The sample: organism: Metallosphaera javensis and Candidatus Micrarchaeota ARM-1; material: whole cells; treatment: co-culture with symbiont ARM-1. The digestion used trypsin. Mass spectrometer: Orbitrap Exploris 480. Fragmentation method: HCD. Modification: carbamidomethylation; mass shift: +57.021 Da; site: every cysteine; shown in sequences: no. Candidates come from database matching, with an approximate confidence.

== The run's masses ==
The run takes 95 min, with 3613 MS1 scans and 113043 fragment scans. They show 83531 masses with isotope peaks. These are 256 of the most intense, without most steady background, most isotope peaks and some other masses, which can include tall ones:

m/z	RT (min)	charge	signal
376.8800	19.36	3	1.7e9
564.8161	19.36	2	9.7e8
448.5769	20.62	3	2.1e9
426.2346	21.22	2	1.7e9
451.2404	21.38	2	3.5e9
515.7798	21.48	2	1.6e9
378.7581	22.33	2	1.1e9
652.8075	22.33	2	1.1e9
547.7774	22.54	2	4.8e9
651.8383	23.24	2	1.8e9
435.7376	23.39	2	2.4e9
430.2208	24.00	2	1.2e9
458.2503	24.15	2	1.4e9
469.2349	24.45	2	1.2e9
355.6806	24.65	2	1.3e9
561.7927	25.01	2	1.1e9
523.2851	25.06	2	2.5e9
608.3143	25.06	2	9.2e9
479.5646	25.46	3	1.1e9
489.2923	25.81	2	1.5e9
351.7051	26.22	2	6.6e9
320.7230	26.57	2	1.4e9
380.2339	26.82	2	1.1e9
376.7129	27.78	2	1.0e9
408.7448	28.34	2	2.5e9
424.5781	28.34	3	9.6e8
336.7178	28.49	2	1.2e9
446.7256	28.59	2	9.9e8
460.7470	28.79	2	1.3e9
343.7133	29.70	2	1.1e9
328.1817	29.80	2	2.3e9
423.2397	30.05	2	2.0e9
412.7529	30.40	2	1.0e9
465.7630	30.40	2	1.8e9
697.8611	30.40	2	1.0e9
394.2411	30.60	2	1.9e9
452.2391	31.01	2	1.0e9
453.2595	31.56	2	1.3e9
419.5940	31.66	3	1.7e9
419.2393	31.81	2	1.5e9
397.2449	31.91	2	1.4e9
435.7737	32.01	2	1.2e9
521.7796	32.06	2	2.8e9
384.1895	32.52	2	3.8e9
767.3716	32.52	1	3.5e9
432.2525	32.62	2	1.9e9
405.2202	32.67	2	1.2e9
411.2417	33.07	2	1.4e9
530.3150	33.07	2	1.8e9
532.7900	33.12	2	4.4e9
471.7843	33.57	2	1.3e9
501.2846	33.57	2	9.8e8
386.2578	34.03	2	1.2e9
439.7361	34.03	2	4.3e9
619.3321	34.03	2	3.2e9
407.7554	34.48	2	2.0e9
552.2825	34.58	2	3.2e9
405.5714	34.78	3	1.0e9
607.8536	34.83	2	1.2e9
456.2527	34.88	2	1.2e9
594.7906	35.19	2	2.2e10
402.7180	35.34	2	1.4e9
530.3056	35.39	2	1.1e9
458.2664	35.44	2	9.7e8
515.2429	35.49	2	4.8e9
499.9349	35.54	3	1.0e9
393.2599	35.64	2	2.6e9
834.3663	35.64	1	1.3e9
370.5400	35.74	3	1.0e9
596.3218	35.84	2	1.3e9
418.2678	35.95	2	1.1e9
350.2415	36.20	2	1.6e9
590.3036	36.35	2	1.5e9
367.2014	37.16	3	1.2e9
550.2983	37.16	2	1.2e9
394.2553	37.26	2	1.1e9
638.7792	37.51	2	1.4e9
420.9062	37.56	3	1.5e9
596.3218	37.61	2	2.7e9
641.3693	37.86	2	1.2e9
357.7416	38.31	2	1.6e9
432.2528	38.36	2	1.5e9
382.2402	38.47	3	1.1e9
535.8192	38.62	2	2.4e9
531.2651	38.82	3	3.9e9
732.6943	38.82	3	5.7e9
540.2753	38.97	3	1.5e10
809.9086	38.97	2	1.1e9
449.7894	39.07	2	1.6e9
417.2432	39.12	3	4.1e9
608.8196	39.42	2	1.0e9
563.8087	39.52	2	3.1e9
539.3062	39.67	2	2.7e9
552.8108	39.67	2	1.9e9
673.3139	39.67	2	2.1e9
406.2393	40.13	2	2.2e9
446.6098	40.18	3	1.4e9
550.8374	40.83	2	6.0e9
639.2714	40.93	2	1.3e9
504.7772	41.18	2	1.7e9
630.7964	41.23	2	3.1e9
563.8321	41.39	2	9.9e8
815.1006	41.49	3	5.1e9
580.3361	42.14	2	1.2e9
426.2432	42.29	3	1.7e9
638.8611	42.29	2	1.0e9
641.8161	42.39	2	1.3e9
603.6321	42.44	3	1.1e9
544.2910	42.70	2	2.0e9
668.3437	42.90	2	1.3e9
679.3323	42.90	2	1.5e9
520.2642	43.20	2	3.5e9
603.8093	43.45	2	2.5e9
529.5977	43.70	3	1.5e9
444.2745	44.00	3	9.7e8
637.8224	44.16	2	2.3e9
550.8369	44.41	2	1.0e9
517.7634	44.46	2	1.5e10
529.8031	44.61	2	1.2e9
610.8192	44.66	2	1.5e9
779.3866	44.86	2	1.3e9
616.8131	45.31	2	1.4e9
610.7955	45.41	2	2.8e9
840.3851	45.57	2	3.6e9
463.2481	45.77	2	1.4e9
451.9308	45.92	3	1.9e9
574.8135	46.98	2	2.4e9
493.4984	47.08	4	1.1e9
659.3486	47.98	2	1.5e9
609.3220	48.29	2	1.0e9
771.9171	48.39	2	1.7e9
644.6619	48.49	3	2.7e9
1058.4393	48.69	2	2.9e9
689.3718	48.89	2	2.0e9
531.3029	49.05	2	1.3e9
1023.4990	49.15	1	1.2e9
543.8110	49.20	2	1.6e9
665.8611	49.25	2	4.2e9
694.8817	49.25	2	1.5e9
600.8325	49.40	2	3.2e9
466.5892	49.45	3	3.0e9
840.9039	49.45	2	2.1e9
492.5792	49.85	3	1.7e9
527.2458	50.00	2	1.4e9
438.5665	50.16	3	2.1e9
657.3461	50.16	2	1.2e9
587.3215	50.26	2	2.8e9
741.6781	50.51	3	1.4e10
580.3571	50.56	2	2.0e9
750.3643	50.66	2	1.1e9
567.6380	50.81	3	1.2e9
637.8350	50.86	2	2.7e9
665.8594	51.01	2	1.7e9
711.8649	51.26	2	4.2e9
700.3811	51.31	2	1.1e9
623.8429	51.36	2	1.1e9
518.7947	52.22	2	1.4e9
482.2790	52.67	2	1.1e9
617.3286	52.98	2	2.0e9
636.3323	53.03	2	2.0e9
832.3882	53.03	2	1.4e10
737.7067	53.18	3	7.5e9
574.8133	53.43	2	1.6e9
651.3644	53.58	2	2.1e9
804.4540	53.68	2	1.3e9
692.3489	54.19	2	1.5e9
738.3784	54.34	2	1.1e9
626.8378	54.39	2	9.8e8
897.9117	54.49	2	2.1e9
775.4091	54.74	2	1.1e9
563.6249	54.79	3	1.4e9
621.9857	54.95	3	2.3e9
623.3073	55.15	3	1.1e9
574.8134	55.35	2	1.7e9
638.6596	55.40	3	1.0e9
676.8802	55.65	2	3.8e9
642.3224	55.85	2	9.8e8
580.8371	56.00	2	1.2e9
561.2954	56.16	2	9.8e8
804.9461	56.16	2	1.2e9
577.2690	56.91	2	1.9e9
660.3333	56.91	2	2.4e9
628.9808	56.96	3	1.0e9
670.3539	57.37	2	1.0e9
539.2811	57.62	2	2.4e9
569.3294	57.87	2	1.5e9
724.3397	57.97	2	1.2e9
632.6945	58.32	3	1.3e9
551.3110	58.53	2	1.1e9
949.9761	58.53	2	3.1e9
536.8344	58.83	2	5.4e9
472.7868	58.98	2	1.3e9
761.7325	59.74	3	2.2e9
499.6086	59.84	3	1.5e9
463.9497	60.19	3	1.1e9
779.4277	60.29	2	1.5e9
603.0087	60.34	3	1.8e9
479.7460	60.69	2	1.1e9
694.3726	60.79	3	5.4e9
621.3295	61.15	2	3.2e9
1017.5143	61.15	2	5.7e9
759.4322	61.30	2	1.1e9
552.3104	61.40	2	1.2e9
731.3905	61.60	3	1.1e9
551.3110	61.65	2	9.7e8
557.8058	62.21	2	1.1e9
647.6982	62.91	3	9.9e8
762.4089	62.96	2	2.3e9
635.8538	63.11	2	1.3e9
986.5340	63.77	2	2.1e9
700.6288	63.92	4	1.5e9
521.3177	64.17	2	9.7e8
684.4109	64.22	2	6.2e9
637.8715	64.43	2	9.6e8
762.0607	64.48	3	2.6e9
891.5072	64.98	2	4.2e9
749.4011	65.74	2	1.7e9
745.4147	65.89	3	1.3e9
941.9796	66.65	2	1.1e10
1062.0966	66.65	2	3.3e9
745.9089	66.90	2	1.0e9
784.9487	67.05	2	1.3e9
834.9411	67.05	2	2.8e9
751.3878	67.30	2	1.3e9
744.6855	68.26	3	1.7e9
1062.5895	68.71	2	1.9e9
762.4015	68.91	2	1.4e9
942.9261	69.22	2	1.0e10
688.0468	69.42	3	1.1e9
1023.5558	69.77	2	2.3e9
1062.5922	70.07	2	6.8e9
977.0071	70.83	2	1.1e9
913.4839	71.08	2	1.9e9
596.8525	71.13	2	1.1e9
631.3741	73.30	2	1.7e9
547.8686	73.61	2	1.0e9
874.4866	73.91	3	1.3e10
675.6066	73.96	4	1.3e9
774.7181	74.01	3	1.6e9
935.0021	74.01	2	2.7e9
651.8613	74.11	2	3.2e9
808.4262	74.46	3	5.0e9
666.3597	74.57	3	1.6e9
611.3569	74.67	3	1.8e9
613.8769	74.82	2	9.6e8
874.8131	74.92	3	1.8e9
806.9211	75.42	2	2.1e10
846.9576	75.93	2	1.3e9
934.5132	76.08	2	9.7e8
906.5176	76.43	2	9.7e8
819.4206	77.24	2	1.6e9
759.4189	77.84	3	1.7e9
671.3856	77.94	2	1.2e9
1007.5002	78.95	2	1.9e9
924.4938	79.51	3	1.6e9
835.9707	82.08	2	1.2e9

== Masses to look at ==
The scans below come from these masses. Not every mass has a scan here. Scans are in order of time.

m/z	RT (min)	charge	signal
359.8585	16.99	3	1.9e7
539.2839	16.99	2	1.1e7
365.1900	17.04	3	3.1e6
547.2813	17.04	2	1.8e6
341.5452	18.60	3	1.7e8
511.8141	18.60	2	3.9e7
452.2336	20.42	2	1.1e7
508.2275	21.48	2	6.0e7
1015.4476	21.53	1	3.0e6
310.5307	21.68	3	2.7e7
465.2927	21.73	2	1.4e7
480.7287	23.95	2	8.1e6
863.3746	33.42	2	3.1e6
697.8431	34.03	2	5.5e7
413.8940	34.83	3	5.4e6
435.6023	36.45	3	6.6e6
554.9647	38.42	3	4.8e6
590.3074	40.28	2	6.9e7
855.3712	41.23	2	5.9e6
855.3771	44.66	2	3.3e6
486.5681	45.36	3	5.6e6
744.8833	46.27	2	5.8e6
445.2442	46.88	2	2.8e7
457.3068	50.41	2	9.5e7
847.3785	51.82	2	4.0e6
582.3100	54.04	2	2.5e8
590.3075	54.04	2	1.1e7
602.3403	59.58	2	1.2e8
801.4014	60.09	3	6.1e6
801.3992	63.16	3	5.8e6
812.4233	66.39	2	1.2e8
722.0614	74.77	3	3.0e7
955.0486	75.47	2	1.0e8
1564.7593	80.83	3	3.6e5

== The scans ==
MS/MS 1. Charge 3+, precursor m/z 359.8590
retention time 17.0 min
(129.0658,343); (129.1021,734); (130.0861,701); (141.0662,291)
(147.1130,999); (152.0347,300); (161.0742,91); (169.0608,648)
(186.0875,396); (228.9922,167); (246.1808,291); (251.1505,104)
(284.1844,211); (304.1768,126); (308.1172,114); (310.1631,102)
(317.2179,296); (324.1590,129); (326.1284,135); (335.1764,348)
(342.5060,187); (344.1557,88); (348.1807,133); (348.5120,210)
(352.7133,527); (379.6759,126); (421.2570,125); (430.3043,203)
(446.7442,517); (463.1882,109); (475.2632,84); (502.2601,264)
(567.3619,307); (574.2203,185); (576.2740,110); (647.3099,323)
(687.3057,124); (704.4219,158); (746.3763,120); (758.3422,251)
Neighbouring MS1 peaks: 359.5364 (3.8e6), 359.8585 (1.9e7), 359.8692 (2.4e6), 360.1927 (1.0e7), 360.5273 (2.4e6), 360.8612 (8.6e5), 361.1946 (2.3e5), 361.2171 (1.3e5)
ID: GQGMHHLAVK
P(correct): 99%
Peak identities:
y1: 147.1130
y2: 246.1808
y3: 317.2179
y4: 430.3043
y5: 567.3619
y5²⁺: 284.1844
y6: 704.4219
y6²⁺: 352.7133
y8²⁺: 446.7442
b2: 186.0875
y1-H2O: 129.1021
y1-NH3: 130.0861
y9-NH3²⁺: 502.2601
b2-NH3: 169.0608
int. HL: 251.1505
int. GMH: 326.1284
int. HLAV: 421.2570
int. GMHH: 463.1882

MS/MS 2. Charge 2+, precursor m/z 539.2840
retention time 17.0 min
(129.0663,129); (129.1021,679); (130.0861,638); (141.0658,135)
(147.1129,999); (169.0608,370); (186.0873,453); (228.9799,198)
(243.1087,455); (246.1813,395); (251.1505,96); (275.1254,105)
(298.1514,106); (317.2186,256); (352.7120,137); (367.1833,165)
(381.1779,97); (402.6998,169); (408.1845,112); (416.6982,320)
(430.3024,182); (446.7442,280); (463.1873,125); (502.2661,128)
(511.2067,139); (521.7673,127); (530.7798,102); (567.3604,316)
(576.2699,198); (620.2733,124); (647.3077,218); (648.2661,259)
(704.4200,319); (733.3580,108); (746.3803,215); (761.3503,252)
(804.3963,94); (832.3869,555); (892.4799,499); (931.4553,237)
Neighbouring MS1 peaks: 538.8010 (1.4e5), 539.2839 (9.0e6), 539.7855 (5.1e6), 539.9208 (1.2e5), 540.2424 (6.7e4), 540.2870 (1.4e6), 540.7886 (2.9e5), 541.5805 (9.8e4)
The same neutral mass as scan 1, in a different charge state and at about the same time. The peaks in common include scan 1's y1, y2, y3, y4, y5, y6, y6²⁺ and y8²⁺.
ID: GQGMHHLAVK
P(correct): 99%
Peak identities:
y1: 147.1129
y2: 246.1813
y3: 317.2186
y4: 430.3024
y5: 567.3604
y6: 704.4200
y6²⁺: 352.7120
y8: 892.4799
y8²⁺: 446.7442
b2: 186.0873
b3: 243.1087
b5: 511.2067
b6: 648.2661
b7: 761.3503
b7²⁺: 381.1779
b8: 832.3869
b8²⁺: 416.6982
b9: 931.4553
y1-H2O: 129.1021
y1-NH3: 130.0861
b2-NH3: 169.0608
b8-NH3²⁺: 408.1845
a6: 620.2733
a7: 733.3580
a8: 804.3963
int. HL: 251.1505
int. HH: 275.1254
int. GMHH: 463.1873

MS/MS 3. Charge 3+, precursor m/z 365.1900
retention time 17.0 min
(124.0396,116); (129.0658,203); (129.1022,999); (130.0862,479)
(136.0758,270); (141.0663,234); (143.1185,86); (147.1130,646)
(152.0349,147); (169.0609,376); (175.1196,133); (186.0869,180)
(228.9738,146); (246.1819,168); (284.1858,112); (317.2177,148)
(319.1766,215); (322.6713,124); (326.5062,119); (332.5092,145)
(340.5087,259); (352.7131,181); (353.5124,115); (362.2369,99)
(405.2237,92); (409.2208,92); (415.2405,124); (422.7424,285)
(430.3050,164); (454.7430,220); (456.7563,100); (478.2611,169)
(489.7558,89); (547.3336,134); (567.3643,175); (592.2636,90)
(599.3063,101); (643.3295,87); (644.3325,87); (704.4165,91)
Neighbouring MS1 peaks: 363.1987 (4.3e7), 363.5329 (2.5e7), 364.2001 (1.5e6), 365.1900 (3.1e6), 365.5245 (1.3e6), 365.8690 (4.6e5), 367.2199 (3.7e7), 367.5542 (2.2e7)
Compared with scan 1, this peptide measures about 15.99 Da heavier. Shared peaks include scan 1's y1, y2, y3, y4, y5, y5²⁺, y6 and y6²⁺. Moved by the same mass, divided by the ion's charge: scan 1's y8²⁺ to 454.7430.
ID: GQGM(ox)HHLAVK
P(correct): 99%
Peak identities:
y1: 147.1130
y2: 246.1819
y3: 317.2177
y4: 430.3050
y5: 567.3643
y5²⁺: 284.1858
y6: 704.4165
y6²⁺: 352.7131
y8²⁺: 454.7430
b2: 186.0869
y1-H2O: 129.1022
y1-NH3: 130.0862
y8-CH4SO²⁺: 422.7424
b2-NH3: 169.0609

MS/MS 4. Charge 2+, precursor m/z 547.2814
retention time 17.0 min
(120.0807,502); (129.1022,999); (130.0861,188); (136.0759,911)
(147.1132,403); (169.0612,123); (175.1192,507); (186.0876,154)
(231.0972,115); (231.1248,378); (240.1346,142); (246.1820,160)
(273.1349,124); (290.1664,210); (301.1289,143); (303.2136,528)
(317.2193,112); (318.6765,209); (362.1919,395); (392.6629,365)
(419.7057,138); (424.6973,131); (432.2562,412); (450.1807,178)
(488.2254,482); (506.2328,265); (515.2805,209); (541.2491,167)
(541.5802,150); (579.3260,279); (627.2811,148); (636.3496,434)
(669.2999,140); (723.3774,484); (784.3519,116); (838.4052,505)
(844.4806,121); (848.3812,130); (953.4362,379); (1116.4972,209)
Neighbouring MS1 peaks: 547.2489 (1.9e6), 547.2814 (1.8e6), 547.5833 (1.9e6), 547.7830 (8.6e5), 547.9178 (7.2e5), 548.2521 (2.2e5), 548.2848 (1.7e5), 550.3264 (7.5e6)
Same neutral mass as scan 3, at another charge and at about the same time. Recurring here: scan 3's b2, y1, y2 and y3.
ID: GQGM(ox)HHLAVK
P(correct): 90%
Peak identities:
y1: 147.1132
y2: 246.1820
y3: 317.2193
b2: 186.0876
b8: 848.3812
b8²⁺: 424.6973
y1-H2O: 129.1022
y1-NH3: 130.0861
y8-CH4SO: 844.4806
b2-NH3: 169.0612
precursor-CH4SO²⁺: 515.2805

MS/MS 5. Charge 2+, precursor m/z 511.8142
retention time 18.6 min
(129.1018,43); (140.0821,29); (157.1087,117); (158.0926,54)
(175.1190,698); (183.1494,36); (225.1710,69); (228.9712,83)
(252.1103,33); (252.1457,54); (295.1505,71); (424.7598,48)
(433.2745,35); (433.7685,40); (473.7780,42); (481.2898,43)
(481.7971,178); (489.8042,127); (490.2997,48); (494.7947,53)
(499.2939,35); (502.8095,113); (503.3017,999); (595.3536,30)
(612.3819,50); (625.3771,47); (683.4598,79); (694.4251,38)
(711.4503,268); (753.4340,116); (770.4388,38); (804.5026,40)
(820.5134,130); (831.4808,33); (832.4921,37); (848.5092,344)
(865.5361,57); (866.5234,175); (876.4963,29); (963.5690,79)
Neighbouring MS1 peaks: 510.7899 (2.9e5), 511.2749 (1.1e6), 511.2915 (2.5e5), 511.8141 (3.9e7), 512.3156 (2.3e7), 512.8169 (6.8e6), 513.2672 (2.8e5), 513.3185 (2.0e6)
ID: RLQTIVHR
P(correct): 99%
Peak identities:
y1: 175.1190
y5: 625.3771
y6: 753.4340
y7: 866.5234
y7²⁺: 433.7685
b4: 499.2939
b5: 612.3819
b6: 711.4503
b7: 848.5092
b7²⁺: 424.7598
y1-H2O: 157.1087
y1-NH3: 158.0926
y2-NH3: 295.1505
b4-H2O: 481.2898
b5-NH3: 595.3536
b6-NH3: 694.4251
b7-NH3: 831.4808
a6: 683.4598
a7: 820.5134
precursor-H2O²⁺: 502.8095
precursor-NH3²⁺: 503.3017

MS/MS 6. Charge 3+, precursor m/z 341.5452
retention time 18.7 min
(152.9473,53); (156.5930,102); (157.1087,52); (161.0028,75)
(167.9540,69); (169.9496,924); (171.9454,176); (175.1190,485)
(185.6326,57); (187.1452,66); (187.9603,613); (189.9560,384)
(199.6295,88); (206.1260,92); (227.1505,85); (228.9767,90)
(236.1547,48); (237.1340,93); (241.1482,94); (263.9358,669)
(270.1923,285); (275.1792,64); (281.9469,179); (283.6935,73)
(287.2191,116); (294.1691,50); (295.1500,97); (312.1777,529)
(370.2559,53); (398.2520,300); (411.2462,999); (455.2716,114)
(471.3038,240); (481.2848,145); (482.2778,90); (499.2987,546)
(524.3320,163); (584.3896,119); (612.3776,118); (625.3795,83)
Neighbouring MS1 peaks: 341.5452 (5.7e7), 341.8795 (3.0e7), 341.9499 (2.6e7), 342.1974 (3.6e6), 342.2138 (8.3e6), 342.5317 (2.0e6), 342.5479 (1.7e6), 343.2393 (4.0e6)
Same neutral mass as scan 5, in a different charge state and at about the same time. Recurring here: scan 5's b4, b5, y1 and y5.
ID: RLQTIVHR
P(correct): 99%
Peak identities:
y1: 175.1190
y2: 312.1777
y2²⁺: 156.5930
y3: 411.2462
y3²⁺: 206.1260
y4: 524.3320
y5: 625.3795
b2: 270.1923
b3: 398.2520
b3²⁺: 199.6295
b4: 499.2987
b5: 612.3776
y1-H2O: 157.1087
y2-H2O: 294.1691
y2-NH3: 295.1500
b4-H2O: 481.2848
b4-NH3: 482.2778
b4-H2O²⁺: 241.1482
a3: 370.2559
a4: 471.3038
a5: 584.3896
int. VH: 237.1340

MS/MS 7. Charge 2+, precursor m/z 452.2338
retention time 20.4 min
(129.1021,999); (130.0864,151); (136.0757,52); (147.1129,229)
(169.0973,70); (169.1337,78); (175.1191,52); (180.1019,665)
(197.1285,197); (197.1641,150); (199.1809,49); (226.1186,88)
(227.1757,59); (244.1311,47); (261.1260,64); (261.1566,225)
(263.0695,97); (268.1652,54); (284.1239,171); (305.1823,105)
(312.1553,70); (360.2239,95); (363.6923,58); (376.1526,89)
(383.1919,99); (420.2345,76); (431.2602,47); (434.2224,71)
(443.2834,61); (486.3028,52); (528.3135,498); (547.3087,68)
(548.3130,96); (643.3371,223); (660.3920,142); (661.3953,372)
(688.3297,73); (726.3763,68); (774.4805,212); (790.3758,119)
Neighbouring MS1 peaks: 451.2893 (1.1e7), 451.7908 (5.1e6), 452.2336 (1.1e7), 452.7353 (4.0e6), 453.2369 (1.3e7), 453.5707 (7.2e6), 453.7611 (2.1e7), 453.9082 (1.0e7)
ID: LM(ox)DPAVNK
P(correct): 99%
Peak identities:
y1: 147.1129
y2: 261.1566
y3: 360.2239
y4: 431.2602
y5: 528.3135
y6: 643.3371
y7: 790.3758
b2: 261.1260
b3: 376.1526
y1-H2O: 129.1021
y1-NH3: 130.0864
y2-NH3: 244.1311
y7-CH4SO: 726.3763
b2-CH4SO: 197.1285
b3-CH4SO: 312.1553
precursor-CH4SO²⁺: 420.2345
int. PAV: 268.1652
int. DPA: 284.1239
int. DPAV: 383.1919

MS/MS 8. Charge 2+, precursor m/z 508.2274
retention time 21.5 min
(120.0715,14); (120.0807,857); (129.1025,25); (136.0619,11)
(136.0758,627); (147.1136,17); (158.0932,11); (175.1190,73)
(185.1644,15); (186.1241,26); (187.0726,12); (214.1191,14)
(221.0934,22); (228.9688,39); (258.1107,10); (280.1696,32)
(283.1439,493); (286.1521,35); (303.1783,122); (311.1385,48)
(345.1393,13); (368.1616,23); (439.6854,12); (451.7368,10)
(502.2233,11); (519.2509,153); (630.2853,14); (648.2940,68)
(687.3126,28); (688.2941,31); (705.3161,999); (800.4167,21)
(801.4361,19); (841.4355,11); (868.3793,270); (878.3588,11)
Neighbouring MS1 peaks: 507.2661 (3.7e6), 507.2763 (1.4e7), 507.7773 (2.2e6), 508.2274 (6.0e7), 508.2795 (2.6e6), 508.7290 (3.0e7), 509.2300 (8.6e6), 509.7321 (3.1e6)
ID: FYGESEQR
P(correct): 99%
Peak identities:
y1: 175.1190
y2: 303.1783
y4: 519.2509
y5: 648.2940
y6: 705.3161
y7: 868.3793
b2: 311.1385
b3: 368.1616
y1-NH3: 158.0932
y2-NH3: 286.1521
y4-NH3: 502.2233
y5-H2O: 630.2853
y6-NH3: 688.2941
a2: 283.1439
int. GE: 187.0726
int. YG: 221.0934
int. EQ: 258.1107
int. SEQ: 345.1393
Imm-F: 120.0807
Imm-Y: 136.0758

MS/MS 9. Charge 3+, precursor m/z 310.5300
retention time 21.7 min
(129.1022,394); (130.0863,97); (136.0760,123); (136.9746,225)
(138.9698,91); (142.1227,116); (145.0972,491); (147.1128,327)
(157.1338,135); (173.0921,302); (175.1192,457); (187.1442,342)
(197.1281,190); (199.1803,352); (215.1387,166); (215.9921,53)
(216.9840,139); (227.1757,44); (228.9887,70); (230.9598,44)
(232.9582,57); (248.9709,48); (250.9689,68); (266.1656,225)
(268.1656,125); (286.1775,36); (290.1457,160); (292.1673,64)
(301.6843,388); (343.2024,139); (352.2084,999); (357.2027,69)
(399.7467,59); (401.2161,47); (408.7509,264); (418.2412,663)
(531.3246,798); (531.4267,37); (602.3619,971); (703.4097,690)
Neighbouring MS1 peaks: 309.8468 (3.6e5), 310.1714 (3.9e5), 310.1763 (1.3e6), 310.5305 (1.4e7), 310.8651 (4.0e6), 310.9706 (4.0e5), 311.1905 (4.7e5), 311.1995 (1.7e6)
ID: IITAIKDR
P(correct): 99%
Peak identities:
y1: 175.1192
y2: 290.1457
y3: 418.2412
y4: 531.3246
y4²⁺: 266.1656
y5: 602.3619
y5²⁺: 301.6843
y6: 703.4097
y6²⁺: 352.2084
y7²⁺: 408.7509
b2: 227.1757
y3-NH3: 401.2161
y6-H2O²⁺: 343.2024
y7-H2O²⁺: 399.7467
a2: 199.1803
int. TA-CO: 145.0972
int. TA: 173.0921
int. IT-CO: 187.1442
int. IT-H2O: 197.1281
int. IT: 215.1387
int. ITA-H2O: 268.1656
int. ITA: 286.1775

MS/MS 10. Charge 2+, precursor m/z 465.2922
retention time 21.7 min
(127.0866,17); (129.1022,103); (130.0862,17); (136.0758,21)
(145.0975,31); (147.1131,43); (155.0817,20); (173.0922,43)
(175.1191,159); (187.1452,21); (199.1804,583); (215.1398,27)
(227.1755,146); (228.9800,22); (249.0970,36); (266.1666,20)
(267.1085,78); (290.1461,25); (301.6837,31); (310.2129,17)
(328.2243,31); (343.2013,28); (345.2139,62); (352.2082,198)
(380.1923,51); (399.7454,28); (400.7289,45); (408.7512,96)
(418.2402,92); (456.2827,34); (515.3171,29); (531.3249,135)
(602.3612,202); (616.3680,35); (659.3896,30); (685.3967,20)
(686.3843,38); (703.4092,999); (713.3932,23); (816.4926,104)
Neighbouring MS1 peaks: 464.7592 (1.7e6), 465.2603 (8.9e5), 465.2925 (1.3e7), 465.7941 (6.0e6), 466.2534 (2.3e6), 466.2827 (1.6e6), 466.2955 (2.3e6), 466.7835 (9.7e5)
The same neutral mass as scan 9, at another charge and at about the same time. Shared peaks include that scan's y3, y4, y4²⁺, y5, y5²⁺, y6, y6²⁺ and y7²⁺.
ID: IITAIKDR
P(correct): 99%
Peak identities:
y1: 175.1191
y2: 290.1461
y3: 418.2402
y4: 531.3249
y4²⁺: 266.1666
y5: 602.3612
y5²⁺: 301.6837
y6: 703.4092
y6²⁺: 352.2082
y7: 816.4926
y7²⁺: 408.7512
b2: 227.1755
b3: 328.2243
y6-H2O: 685.3967
y6-NH3: 686.3843
y6-H2O²⁺: 343.2013
y7-H2O²⁺: 399.7454
b3-H2O: 310.2129
a2: 199.1804
precursor-H2O²⁺: 456.2827
int. TA-CO: 145.0975
int. TA-H2O: 155.0817
int. TA: 173.0922
int. IT-CO: 187.1452
int. IT: 215.1398

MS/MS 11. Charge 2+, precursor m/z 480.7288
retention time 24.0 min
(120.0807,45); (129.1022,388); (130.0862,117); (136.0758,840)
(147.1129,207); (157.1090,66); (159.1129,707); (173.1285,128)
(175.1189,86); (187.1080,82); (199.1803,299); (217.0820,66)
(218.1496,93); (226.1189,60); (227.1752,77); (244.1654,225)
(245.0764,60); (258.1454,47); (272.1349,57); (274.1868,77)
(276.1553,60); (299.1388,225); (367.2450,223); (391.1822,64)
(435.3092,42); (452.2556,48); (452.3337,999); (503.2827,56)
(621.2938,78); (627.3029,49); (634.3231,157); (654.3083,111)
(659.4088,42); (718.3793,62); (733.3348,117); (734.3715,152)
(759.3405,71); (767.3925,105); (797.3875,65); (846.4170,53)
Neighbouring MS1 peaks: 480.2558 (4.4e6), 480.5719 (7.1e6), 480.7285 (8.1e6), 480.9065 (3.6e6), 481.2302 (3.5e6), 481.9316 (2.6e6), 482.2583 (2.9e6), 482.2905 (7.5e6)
ID: YYMSTAPK
P(correct): 99%
Peak identities:
y1: 147.1129
y2: 244.1654
y5: 503.2827
y6: 634.3231
y7: 797.3875
y1-H2O: 129.1022
y1-NH3: 130.0862
a2: 299.1388
Imm-Y: 136.0758

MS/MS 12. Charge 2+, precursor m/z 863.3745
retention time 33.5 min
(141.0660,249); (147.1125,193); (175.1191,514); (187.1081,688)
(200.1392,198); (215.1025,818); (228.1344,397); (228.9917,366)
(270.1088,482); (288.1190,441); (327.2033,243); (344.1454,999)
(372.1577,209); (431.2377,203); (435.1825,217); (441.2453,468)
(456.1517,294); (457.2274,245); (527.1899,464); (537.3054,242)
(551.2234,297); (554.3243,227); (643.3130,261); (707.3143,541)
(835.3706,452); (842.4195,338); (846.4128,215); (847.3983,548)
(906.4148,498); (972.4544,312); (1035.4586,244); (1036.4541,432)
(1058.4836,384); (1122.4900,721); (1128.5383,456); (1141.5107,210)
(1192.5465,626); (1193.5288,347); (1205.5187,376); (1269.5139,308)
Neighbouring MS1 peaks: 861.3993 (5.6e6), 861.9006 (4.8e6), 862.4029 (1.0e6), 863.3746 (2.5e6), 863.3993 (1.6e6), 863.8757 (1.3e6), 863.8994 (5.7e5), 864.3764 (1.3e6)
ID: DVEIM(ox)SEAQGVNM(ox)DR
P(correct): 99%
Peak identities:
y1: 175.1191
y4: 551.2234
y6: 707.3143
y7: 835.3706
y8: 906.4148
y9: 1035.4586
y10: 1122.4900
y11: 1269.5139
b2: 215.1025
b3: 344.1454
b4: 457.2274
y6-CH4SO: 643.3130
y10-CH4SO: 1058.4836
y11-CH4SO: 1205.5187
a2: 187.1081
int. SEA-H2O: 270.1088
int. SEA: 288.1190

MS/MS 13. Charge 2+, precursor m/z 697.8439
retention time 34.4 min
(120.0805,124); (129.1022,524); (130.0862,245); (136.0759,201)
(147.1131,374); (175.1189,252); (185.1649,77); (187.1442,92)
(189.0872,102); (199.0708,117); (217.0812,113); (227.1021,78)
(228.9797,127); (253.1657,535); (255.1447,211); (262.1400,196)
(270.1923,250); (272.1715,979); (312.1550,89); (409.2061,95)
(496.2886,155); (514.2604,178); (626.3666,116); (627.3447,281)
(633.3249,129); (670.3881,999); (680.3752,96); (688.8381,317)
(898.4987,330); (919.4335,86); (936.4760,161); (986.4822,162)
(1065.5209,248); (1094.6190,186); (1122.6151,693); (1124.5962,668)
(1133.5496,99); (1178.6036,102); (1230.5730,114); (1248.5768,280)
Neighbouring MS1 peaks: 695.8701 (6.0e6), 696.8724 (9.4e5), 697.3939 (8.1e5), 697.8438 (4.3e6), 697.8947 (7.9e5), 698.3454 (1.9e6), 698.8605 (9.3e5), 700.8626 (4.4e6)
ID: QVRMGEREFDK
P(correct): 55%
Peak identities:
y1: 147.1131
y2: 262.1400
y3: 409.2061
b8: 986.4822
b9: 1133.5496
b10: 1248.5768
y1-H2O: 129.1022
y1-NH3: 130.0862
b10-H2O: 1230.5730
precursor-H2O²⁺: 688.8381
Imm-F: 120.0805

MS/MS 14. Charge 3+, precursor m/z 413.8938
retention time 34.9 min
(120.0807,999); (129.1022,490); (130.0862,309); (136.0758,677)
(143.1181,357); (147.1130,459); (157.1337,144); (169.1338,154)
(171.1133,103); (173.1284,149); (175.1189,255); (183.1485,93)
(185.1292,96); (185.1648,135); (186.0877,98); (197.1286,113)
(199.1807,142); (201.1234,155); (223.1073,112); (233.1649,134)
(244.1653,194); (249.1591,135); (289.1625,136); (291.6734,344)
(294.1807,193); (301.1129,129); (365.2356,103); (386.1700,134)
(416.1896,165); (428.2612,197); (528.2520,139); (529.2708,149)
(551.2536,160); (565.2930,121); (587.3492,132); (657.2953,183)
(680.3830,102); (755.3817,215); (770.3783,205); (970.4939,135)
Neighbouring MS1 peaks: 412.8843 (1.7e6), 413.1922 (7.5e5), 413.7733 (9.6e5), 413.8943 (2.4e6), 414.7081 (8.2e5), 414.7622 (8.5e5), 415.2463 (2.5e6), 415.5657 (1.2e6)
ID: VGISLLEHESR
P(correct): 99%
Peak identities:
y1: 175.1189
y4: 528.2520
y5: 657.2953
y6: 770.3783
y8: 970.4939
a2: 129.1022

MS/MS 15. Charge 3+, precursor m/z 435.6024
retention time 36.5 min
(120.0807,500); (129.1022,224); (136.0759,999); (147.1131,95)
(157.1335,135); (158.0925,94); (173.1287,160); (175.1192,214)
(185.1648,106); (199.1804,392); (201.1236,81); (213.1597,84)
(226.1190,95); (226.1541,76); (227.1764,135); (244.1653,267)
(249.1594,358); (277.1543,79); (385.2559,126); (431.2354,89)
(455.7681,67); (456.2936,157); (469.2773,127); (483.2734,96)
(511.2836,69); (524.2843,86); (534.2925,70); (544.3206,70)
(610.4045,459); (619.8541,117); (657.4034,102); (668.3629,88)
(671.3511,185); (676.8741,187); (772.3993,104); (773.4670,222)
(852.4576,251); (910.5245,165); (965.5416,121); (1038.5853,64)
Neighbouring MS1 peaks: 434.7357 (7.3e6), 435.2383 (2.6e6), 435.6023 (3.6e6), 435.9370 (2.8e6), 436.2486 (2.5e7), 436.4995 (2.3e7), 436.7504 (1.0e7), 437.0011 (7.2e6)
ID: LLIITTRPYSK
P(correct): 90%
Peak identities:
y1: 147.1131
y7: 852.4576
y8: 965.5416
y8²⁺: 483.2734
b2: 227.1764
y1-H2O: 129.1022
a2: 199.1804
Imm-Y: 136.0759
Another precursor seems to contribute: LYLNSLQHYPKPLR (4+), giving y1 175.1192, b2 277.1543, y3 385.2559, y5 610.4045, y6 773.4670, y7 910.5245, y8 1038.5853

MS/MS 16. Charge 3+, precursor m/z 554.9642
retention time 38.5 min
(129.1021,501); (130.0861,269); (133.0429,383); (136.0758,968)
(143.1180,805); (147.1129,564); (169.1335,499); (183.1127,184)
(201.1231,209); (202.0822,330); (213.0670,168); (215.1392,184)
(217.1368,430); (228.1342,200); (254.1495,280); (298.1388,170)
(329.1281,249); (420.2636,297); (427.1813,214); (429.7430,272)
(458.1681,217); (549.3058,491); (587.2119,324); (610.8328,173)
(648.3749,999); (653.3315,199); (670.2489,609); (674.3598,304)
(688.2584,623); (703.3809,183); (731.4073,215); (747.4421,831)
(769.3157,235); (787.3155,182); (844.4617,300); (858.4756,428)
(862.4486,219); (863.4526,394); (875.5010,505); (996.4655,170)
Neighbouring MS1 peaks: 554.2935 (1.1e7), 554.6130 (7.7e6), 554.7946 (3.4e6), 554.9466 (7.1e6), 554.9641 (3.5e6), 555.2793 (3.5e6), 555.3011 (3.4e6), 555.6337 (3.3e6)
ID: unidentified

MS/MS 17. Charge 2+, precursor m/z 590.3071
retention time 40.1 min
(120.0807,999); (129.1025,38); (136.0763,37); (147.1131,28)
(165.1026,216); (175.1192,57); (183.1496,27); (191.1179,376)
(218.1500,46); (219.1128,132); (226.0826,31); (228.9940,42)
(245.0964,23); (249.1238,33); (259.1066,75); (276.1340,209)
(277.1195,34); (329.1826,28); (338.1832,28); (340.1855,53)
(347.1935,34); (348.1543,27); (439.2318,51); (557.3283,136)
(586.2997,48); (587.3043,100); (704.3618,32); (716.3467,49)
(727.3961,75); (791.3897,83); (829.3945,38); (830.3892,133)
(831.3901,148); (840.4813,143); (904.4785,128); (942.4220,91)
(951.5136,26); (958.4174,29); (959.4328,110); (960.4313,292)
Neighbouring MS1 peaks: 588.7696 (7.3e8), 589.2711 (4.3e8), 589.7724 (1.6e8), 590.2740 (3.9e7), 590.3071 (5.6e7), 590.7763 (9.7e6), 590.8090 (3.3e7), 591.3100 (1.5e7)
ID: FQLSM(ox)PIEAK
P(correct): 99%
Peak identities:
y1: 147.1131
y2: 218.1500
y3: 347.1935
y5: 557.3283
y6: 704.3618
y7: 791.3897
y8: 904.4785
b2: 276.1340
y1-H2O: 129.1025
y3-H2O: 329.1826
y7-CH4SO: 727.3961
y8-CH4SO: 840.4813
b2-NH3: 259.1066
int. M(ox)P: 245.0964
int. PIE: 340.1855
Imm-F: 120.0807

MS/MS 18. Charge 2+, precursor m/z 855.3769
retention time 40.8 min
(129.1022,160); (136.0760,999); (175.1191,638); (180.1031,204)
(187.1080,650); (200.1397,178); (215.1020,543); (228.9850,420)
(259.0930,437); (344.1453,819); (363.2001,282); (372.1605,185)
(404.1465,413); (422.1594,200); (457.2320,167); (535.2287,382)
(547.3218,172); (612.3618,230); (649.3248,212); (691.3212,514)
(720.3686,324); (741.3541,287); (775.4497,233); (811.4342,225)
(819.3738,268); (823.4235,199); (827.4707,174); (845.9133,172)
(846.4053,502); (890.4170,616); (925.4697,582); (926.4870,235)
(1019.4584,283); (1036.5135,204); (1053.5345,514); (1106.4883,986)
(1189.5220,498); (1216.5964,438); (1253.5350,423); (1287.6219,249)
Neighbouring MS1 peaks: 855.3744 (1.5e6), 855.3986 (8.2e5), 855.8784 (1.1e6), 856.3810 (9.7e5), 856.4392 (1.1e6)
Relative to scan 12, the neutral mass is about 16.00 Da lighter. Shared peaks include scan 12's b2, b3, b4 and y1. Shifted by that mass: that scan's y4 to 535.2287, y6 to 691.3212, y7 to 819.3738, y8 to 890.4170, y9 to 1019.4584.
ID: DVEIM(ox)SEAQGVNMDR
P(correct): 99%
Peak identities:
y1: 175.1191
y4: 535.2287
y6: 691.3212
y7: 819.3738
y8: 890.4170
y9: 1019.4584
y10: 1106.4883
y11: 1253.5350
b2: 215.1020
b3: 344.1453
b4: 457.2320
y11-CH4SO: 1189.5220
a2: 187.1080

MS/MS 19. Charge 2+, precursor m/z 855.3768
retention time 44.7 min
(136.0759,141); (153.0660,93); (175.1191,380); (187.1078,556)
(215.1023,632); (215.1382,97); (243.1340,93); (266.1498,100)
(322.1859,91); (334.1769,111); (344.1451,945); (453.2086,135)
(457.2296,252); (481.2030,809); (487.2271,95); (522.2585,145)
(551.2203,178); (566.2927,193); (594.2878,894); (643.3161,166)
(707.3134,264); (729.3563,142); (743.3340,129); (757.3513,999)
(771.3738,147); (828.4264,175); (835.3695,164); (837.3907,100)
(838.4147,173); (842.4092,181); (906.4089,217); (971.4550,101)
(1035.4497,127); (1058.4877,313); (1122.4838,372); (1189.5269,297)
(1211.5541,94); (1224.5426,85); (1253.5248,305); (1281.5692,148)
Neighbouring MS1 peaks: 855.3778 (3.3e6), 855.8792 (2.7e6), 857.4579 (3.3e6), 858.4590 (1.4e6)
Same precursor as scan 18, but 4 min later. A modification may sit on another residue here, which would move the fragments between the two sites. The peaks in common include scan 18's b2, b3, b4, y1 and y11.
ID: DVEIMSEAQGVNM(ox)DR
P(correct): 99%
Peak identities:
y1: 175.1191
y4: 551.2203
y6: 707.3134
y7: 835.3695
y8: 906.4089
y9: 1035.4497
y10: 1122.4838
y11: 1253.5248
b2: 215.1023
b3: 344.1451
b4: 457.2296
y4-CH4SO: 487.2271
y6-CH4SO: 643.3161
y7-CH4SO: 771.3738
y8-CH4SO: 842.4092
y9-CH4SO: 971.4550
y10-CH4SO: 1058.4877
y11-CH4SO: 1189.5269
a2: 187.1078
int. EI-CO: 215.1382
int. EI: 243.1340

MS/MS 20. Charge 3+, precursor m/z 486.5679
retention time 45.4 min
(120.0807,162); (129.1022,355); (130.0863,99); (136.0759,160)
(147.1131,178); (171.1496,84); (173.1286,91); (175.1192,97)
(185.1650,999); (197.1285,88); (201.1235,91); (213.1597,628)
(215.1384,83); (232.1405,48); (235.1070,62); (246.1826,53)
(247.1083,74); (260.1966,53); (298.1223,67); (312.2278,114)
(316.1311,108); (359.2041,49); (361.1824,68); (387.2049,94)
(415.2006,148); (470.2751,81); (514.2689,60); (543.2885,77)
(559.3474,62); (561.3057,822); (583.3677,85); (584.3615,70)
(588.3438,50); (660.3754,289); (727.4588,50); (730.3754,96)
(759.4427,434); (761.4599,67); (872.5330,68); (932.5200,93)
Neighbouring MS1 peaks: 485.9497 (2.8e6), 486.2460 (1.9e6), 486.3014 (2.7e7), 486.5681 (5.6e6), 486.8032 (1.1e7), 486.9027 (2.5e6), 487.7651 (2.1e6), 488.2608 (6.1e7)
ID: EYDFSDIKDGIR
P(correct): 60%
Peak identities:
y1: 175.1192
y5: 588.3438
Imm-F: 120.0807
Imm-Y: 136.0759

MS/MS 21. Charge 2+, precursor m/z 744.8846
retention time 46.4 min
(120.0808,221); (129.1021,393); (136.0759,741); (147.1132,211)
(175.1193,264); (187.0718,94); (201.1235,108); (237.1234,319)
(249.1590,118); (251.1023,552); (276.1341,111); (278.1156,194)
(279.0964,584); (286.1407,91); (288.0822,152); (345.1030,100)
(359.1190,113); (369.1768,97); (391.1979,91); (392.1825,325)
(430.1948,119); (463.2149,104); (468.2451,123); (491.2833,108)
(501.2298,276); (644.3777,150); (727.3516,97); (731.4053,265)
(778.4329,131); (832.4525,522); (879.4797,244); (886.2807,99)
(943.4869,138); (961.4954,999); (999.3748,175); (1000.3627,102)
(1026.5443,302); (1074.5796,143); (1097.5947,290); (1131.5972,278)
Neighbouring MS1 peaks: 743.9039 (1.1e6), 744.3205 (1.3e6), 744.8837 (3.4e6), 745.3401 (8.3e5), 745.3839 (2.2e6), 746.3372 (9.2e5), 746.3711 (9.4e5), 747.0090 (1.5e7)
ID: DYLAFTSSLKESK
P(correct): 99%
Peak identities:
y1: 147.1132
y4: 491.2833
y7: 778.4329
y8: 879.4797
y9: 1026.5443
y10: 1097.5947
b2: 279.0964
b3: 392.1825
b4: 463.2149
y1-H2O: 129.1021
a2: 251.1023
Imm-F: 120.0808
Imm-Y: 136.0759

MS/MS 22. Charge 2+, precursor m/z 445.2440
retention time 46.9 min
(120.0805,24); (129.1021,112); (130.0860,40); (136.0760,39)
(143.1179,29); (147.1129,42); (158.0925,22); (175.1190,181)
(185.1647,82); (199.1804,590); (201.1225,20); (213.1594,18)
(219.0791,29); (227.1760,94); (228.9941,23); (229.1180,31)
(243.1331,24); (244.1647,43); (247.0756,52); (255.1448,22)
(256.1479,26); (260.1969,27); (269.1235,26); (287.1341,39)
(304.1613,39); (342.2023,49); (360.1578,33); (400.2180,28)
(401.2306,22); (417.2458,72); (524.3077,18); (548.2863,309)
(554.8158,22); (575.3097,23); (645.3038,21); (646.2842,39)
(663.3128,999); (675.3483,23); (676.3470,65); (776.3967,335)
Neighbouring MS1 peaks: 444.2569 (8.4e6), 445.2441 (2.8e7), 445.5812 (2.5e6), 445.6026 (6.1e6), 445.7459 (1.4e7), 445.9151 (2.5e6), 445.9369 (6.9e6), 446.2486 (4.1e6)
ID: LLDMLER
P(correct): 99%
Peak identities:
y1: 175.1190
y2: 304.1613
y3: 417.2458
y4: 548.2863
y5: 663.3128
y6: 776.3967
b2: 227.1760
b3: 342.2023
y1-NH3: 158.0925
y2-NH3: 287.1341
y3-NH3: 400.2180
y5-H2O: 645.3038
y5-NH3: 646.2842
a2: 199.1804
int. LD-CO: 201.1225
int. DM-CO: 219.0791
int. LD: 229.1180
int. LE: 243.1331
int. DM: 247.0756
int. LDM: 360.1578

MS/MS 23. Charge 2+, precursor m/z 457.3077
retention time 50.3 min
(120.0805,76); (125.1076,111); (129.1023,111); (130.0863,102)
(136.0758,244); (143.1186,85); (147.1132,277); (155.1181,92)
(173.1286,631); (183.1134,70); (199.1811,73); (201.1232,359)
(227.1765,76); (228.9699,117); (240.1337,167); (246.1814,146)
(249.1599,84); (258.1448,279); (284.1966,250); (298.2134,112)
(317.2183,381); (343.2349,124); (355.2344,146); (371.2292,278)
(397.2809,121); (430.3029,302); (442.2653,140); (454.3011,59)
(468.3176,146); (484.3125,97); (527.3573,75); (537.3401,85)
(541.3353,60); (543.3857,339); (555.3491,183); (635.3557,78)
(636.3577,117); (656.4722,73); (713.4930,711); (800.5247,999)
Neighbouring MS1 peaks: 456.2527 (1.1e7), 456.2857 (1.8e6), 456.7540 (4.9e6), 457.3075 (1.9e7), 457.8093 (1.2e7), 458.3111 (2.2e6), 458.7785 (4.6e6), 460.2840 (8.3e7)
ID: LSGLLIAVK
P(correct): 99%
Peak identities:
y1: 147.1132
y2: 246.1814
y3: 317.2183
y4: 430.3029
y5: 543.3857
y6: 656.4722
y7: 713.4930
y8: 800.5247
b2: 201.1232
b3: 258.1448
b4: 371.2292
b5: 484.3125
y1-H2O: 129.1023
y1-NH3: 130.0863
b2-H2O: 183.1134
b3-H2O: 240.1337
a2: 173.1286
a4: 343.2349
int. LL-CO: 199.1811
int. LL: 227.1765
int. GLL: 284.1966
int. LIA: 298.2134
int. GLLI: 397.2809

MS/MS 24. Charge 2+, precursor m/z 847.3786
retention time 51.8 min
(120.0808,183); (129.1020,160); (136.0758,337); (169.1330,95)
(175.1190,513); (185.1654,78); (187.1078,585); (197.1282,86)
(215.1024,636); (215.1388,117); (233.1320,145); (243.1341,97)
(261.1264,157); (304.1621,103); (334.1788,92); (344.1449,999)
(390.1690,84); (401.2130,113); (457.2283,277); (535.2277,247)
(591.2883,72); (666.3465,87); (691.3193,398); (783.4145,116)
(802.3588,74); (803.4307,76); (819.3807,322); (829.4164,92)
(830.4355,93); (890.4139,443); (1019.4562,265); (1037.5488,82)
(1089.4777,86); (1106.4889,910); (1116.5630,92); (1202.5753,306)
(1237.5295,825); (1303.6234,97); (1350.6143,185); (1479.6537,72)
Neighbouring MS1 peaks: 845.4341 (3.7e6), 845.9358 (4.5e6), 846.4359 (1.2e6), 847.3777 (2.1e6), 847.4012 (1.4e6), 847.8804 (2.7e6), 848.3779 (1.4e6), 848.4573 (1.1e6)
Relative to scan 19, the neutral mass is about 16.00 Da lighter. Shared peaks include scan 19's b2, b3, b4 and y1. Moved by the same mass: scan 19's y4 to 535.2277, y6 to 691.3193, y7 to 819.3807, y8 to 890.4139, y9 to 1019.4562.
ID: DVEIMSEAQGVNMDR
P(correct): 99%
Peak identities:
y1: 175.1190
y4: 535.2277
y6: 691.3193
y7: 819.3807
y8: 890.4139
y9: 1019.4562
y10: 1106.4889
y11: 1237.5295
y12: 1350.6143
y13: 1479.6537
b2: 215.1024
b3: 344.1449
b4: 457.2283
a2: 187.1078
int. EI-CO: 215.1388
int. EI: 243.1341

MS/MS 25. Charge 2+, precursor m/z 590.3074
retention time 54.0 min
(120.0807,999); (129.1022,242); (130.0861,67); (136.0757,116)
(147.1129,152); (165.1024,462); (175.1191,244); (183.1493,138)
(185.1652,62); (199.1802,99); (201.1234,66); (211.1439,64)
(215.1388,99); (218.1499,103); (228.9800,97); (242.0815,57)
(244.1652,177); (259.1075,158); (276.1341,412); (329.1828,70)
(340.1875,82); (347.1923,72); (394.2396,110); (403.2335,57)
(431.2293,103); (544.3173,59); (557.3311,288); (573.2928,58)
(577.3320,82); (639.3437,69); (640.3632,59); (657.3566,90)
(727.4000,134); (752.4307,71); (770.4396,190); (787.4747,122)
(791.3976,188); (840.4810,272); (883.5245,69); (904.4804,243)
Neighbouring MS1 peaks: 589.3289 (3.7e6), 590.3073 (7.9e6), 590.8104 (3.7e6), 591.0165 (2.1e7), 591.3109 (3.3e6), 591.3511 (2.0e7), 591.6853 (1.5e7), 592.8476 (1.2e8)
Same precursor as scan 17, but 14 min later. Recurring here: scan 17's b2, y1, y2, y3, y5, y7 and y8.
ID: FQLSM(ox)PIEAK
P(correct): 99%
Peak identities:
y1: 147.1129
y2: 218.1499
y3: 347.1923
y5: 557.3311
y7: 791.3976
y8: 904.4804
b2: 276.1341
y1-H2O: 129.1022
y1-NH3: 130.0861
y2-NH3: 201.1234
y3-H2O: 329.1828
y6-CH4SO: 640.3632
y7-CH4SO: 727.4000
y8-CH4SO: 840.4810
b2-NH3: 259.1075
int. PI-CO: 183.1493
int. PI: 211.1439
int. PIE: 340.1875
Imm-F: 120.0807

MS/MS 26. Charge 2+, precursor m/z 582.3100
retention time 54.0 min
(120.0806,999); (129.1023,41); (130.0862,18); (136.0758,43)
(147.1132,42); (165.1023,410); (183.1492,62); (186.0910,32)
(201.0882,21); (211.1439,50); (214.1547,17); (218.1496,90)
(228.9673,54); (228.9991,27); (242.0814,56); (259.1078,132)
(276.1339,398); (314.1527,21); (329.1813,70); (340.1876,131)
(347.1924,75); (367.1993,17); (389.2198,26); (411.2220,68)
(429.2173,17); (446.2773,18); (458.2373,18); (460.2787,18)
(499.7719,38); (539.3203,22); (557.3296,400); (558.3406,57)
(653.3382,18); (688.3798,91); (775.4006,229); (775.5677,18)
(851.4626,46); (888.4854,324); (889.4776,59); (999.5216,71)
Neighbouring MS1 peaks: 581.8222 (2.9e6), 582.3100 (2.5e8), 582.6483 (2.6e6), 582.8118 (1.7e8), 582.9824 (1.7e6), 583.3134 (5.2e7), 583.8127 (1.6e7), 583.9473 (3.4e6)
Relative to scan 17, this peptide measures about 15.99 Da lighter. The peaks in common include that scan's b2, y1, y2, y3 and y5. Shifted by that mass: scan 17's y7 to 775.4006, y8 to 888.4854.
ID: FQLSMPIEAK
P(correct): 99%
Peak identities:
y1: 147.1132
y2: 218.1496
y3: 347.1924
y4: 460.2787
y5: 557.3296
y7: 775.4006
y8: 888.4854
b2: 276.1339
b3: 389.2198
y1-H2O: 129.1023
y1-NH3: 130.0862
y3-H2O: 329.1813
y5-H2O: 539.3203
y9-NH3: 999.5216
y9-H2O²⁺: 499.7719
b2-NH3: 259.1078
b4-H2O: 458.2373
int. PI-CO: 183.1492
int. EA: 201.0882
int. PI: 211.1439
int. PIE: 340.1876
int. PIEA: 411.2220
int. LSMP: 429.2173
Imm-F: 120.0806

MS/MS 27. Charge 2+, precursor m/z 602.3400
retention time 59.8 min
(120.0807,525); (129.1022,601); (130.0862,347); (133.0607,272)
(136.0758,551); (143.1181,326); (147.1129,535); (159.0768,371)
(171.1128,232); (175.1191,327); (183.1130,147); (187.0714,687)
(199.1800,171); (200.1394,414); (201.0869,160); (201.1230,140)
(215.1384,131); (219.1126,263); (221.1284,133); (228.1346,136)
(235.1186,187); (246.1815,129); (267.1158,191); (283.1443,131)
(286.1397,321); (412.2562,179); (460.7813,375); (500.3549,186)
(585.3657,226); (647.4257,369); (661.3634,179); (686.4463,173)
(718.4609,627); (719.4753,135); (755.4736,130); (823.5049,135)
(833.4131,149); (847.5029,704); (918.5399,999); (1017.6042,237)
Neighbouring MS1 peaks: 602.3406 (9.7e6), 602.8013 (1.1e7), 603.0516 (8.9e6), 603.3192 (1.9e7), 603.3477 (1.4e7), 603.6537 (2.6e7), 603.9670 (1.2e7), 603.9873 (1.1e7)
ID: GEVAEAFVILR
P(correct): 99%
Peak identities:
y1: 175.1191
y4: 500.3549
y5: 647.4257
y6: 718.4609
y7: 847.5029
y8: 918.5399
y9: 1017.6042
b2: 187.0714
b3: 286.1397
a2: 159.0768
int. VA-CO: 143.1181
int. VA: 171.1128
int. AE: 201.0869
int. AF: 219.1126
Imm-F: 120.0807

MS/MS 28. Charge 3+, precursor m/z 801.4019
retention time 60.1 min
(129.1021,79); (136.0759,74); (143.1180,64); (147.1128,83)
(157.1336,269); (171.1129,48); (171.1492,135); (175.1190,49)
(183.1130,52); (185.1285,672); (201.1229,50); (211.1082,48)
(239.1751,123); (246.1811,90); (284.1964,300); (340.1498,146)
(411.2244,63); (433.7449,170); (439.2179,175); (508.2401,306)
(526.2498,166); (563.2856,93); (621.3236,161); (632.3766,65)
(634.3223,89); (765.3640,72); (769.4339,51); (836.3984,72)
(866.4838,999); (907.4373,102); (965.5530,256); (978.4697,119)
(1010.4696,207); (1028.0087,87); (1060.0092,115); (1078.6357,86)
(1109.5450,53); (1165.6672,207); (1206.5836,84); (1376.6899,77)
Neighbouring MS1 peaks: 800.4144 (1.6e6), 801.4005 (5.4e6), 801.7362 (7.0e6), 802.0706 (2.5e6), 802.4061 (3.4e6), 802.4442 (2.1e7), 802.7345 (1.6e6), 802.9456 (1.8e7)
ID: IAVVGSGTM(ox)GHGIAEVAAMAGMEVK
P(correct): 99%
Peak identities:
y1: 147.1128
y2: 246.1811
y5: 563.2856
y6: 634.3223
y7: 765.3640
y8: 836.3984
y9: 907.4373
y12: 1206.5836
y14: 1376.6899
y21²⁺: 1010.4696
y22²⁺: 1060.0092
y23²⁺: 1109.5450
b2: 185.1285
b3: 284.1964
y1-H2O: 129.1021
y21-CH4SO²⁺: 978.4697
y22-CH4SO²⁺: 1028.0087
a2: 157.1336

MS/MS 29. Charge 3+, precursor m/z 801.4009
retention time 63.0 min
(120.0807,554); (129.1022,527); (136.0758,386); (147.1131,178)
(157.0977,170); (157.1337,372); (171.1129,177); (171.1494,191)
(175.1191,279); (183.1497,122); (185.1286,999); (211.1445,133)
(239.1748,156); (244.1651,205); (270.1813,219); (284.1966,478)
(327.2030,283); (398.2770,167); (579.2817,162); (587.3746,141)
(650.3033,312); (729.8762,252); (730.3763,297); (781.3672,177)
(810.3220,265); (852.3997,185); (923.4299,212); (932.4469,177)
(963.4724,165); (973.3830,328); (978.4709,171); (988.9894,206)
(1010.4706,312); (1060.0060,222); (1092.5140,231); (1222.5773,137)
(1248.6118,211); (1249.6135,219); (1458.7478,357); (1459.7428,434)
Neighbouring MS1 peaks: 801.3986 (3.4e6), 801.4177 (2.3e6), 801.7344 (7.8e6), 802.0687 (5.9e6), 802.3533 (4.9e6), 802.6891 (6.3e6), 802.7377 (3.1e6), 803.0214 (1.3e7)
The same precursor as scan 28, but 3 min later. A modification may sit on another residue here, which would move the fragments between the two sites. Shared peaks include that scan's b2, b3, y1, y21²⁺ and y22²⁺.
ID: IAVVGSGTMGHGIAEVAAMAGM(ox)EVK
P(correct): 85%
Peak identities:
y1: 147.1131
y5: 579.2817
y7: 781.3672
y8: 852.3997
y9: 923.4299
y12: 1222.5773
y21²⁺: 1010.4706
y22²⁺: 1060.0060
b2: 185.1286
b3: 284.1966
y1-H2O: 129.1022
y21-CH4SO²⁺: 978.4709
a2: 157.1337
Another precursor seems to contribute: GVLGVIDGMTPLGVESESDIKER (3+), giving b2 157.0977, y1 175.1191, b3 270.1813, b4 327.2030, y8 963.4724, y9 1092.5140, y11 1248.6118, y13 1458.7478

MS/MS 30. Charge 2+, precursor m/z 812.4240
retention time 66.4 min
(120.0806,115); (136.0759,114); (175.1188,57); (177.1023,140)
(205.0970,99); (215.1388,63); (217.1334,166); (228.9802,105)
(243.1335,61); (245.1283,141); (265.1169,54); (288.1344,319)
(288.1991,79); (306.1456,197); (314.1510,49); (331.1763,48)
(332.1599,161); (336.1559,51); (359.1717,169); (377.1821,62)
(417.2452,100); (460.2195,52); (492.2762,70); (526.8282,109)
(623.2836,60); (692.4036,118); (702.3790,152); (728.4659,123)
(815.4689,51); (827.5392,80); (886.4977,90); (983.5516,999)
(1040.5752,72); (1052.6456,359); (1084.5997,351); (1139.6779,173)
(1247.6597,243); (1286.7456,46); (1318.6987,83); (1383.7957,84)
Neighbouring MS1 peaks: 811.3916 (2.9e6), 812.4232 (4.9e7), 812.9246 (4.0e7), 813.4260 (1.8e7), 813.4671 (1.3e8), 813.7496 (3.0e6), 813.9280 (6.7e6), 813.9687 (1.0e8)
ID: GFTAYTPALGLDELR
P(correct): 99%
Peak identities:
y1: 175.1188
y2: 288.1991
y3: 417.2452
y6: 702.3790
y7: 815.4689
y8: 886.4977
y9: 983.5516
y9²⁺: 492.2762
y10: 1084.5997
y11: 1247.6597
y12: 1318.6987
b2: 205.0970
b3: 306.1456
b4: 377.1821
b3-H2O: 288.1344
b4-H2O: 359.1717
b6-H2O: 623.2836
a2: 177.1023
int. EL-CO: 215.1388
int. EL: 243.1335
int. YT: 265.1169
int. TAY: 336.1559
Imm-F: 120.0806
Imm-Y: 136.0759

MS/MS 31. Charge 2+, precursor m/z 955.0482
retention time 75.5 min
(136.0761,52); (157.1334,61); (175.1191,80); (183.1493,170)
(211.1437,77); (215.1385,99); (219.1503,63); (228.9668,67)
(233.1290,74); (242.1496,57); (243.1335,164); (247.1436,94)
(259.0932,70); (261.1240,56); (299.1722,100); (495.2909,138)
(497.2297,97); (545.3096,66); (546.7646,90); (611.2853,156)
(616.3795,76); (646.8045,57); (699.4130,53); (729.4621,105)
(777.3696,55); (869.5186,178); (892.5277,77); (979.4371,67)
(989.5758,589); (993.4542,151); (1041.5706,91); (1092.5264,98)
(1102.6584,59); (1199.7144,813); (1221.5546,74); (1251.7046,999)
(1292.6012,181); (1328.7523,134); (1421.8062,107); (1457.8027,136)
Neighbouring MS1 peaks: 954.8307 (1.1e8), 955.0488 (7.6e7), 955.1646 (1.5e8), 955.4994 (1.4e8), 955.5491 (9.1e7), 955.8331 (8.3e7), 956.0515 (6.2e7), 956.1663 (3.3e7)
ID: VFLQGIPIGDGLGPLVASR
P(correct): 90%
Peak identities:
y1: 175.1191
y7: 699.4130
y9: 869.5186
y11: 1041.5706
y13: 1251.7046
y15: 1421.8062
b2: 247.1436
b5: 545.3096
a2: 219.1503
int. LQG: 299.1722

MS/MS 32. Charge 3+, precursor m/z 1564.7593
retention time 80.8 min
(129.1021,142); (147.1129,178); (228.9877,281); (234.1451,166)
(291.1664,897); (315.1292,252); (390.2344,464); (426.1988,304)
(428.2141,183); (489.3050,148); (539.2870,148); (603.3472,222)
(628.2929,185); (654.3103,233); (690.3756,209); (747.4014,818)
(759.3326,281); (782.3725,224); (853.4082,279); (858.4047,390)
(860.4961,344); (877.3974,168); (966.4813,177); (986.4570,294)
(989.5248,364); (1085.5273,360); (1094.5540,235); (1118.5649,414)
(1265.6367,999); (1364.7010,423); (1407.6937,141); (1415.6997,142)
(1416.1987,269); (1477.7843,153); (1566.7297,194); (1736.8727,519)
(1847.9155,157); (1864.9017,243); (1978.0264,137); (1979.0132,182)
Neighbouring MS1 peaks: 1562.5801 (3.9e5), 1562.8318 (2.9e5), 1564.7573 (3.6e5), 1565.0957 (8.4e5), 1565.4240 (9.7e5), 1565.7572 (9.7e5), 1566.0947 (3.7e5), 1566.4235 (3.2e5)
ID: unidentified

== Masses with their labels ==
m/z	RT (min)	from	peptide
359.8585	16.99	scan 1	GQGMHHLAVK
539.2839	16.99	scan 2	GQGMHHLAVK
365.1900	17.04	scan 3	GQGM(ox)HHLAVK
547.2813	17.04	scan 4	GQGM(ox)HHLAVK
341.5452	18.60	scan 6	RLQTIVHR
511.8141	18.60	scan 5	RLQTIVHR
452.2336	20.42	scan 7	LM(ox)DPAVNK
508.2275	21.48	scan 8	FYGESEQR
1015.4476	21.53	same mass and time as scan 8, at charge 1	FYGESEQR
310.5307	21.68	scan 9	IITAIKDR
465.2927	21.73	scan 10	IITAIKDR
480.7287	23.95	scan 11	YYMSTAPK
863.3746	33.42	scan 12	DVEIM(ox)SEAQGVNM(ox)DR
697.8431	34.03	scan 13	QVRMGEREFDK (uncertain)
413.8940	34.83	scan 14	VGISLLEHESR
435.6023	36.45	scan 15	LLIITTRPYSK
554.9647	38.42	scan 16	unknown
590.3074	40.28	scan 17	FQLSM(ox)PIEAK
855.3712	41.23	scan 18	DVEIM(ox)SEAQGVNMDR
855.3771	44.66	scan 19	DVEIMSEAQGVNM(ox)DR
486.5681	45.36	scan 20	EYDFSDIKDGIR (uncertain)
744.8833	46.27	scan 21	DYLAFTSSLKESK
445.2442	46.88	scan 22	LLDMLER
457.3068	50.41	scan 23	LSGLLIAVK
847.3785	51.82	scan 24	DVEIMSEAQGVNMDR
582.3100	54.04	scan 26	FQLSMPIEAK
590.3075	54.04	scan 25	FQLSM(ox)PIEAK
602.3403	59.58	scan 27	GEVAEAFVILR
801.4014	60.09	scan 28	IAVVGSGTM(ox)GHGIAEVAAMAGMEVK
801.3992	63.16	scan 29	IAVVGSGTMGHGIAEVAAMAGM(ox)EVK
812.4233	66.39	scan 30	GFTAYTPALGLDELR
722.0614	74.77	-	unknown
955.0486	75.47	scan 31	VFLQGIPIGDGLGPLVASR
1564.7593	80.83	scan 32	unknown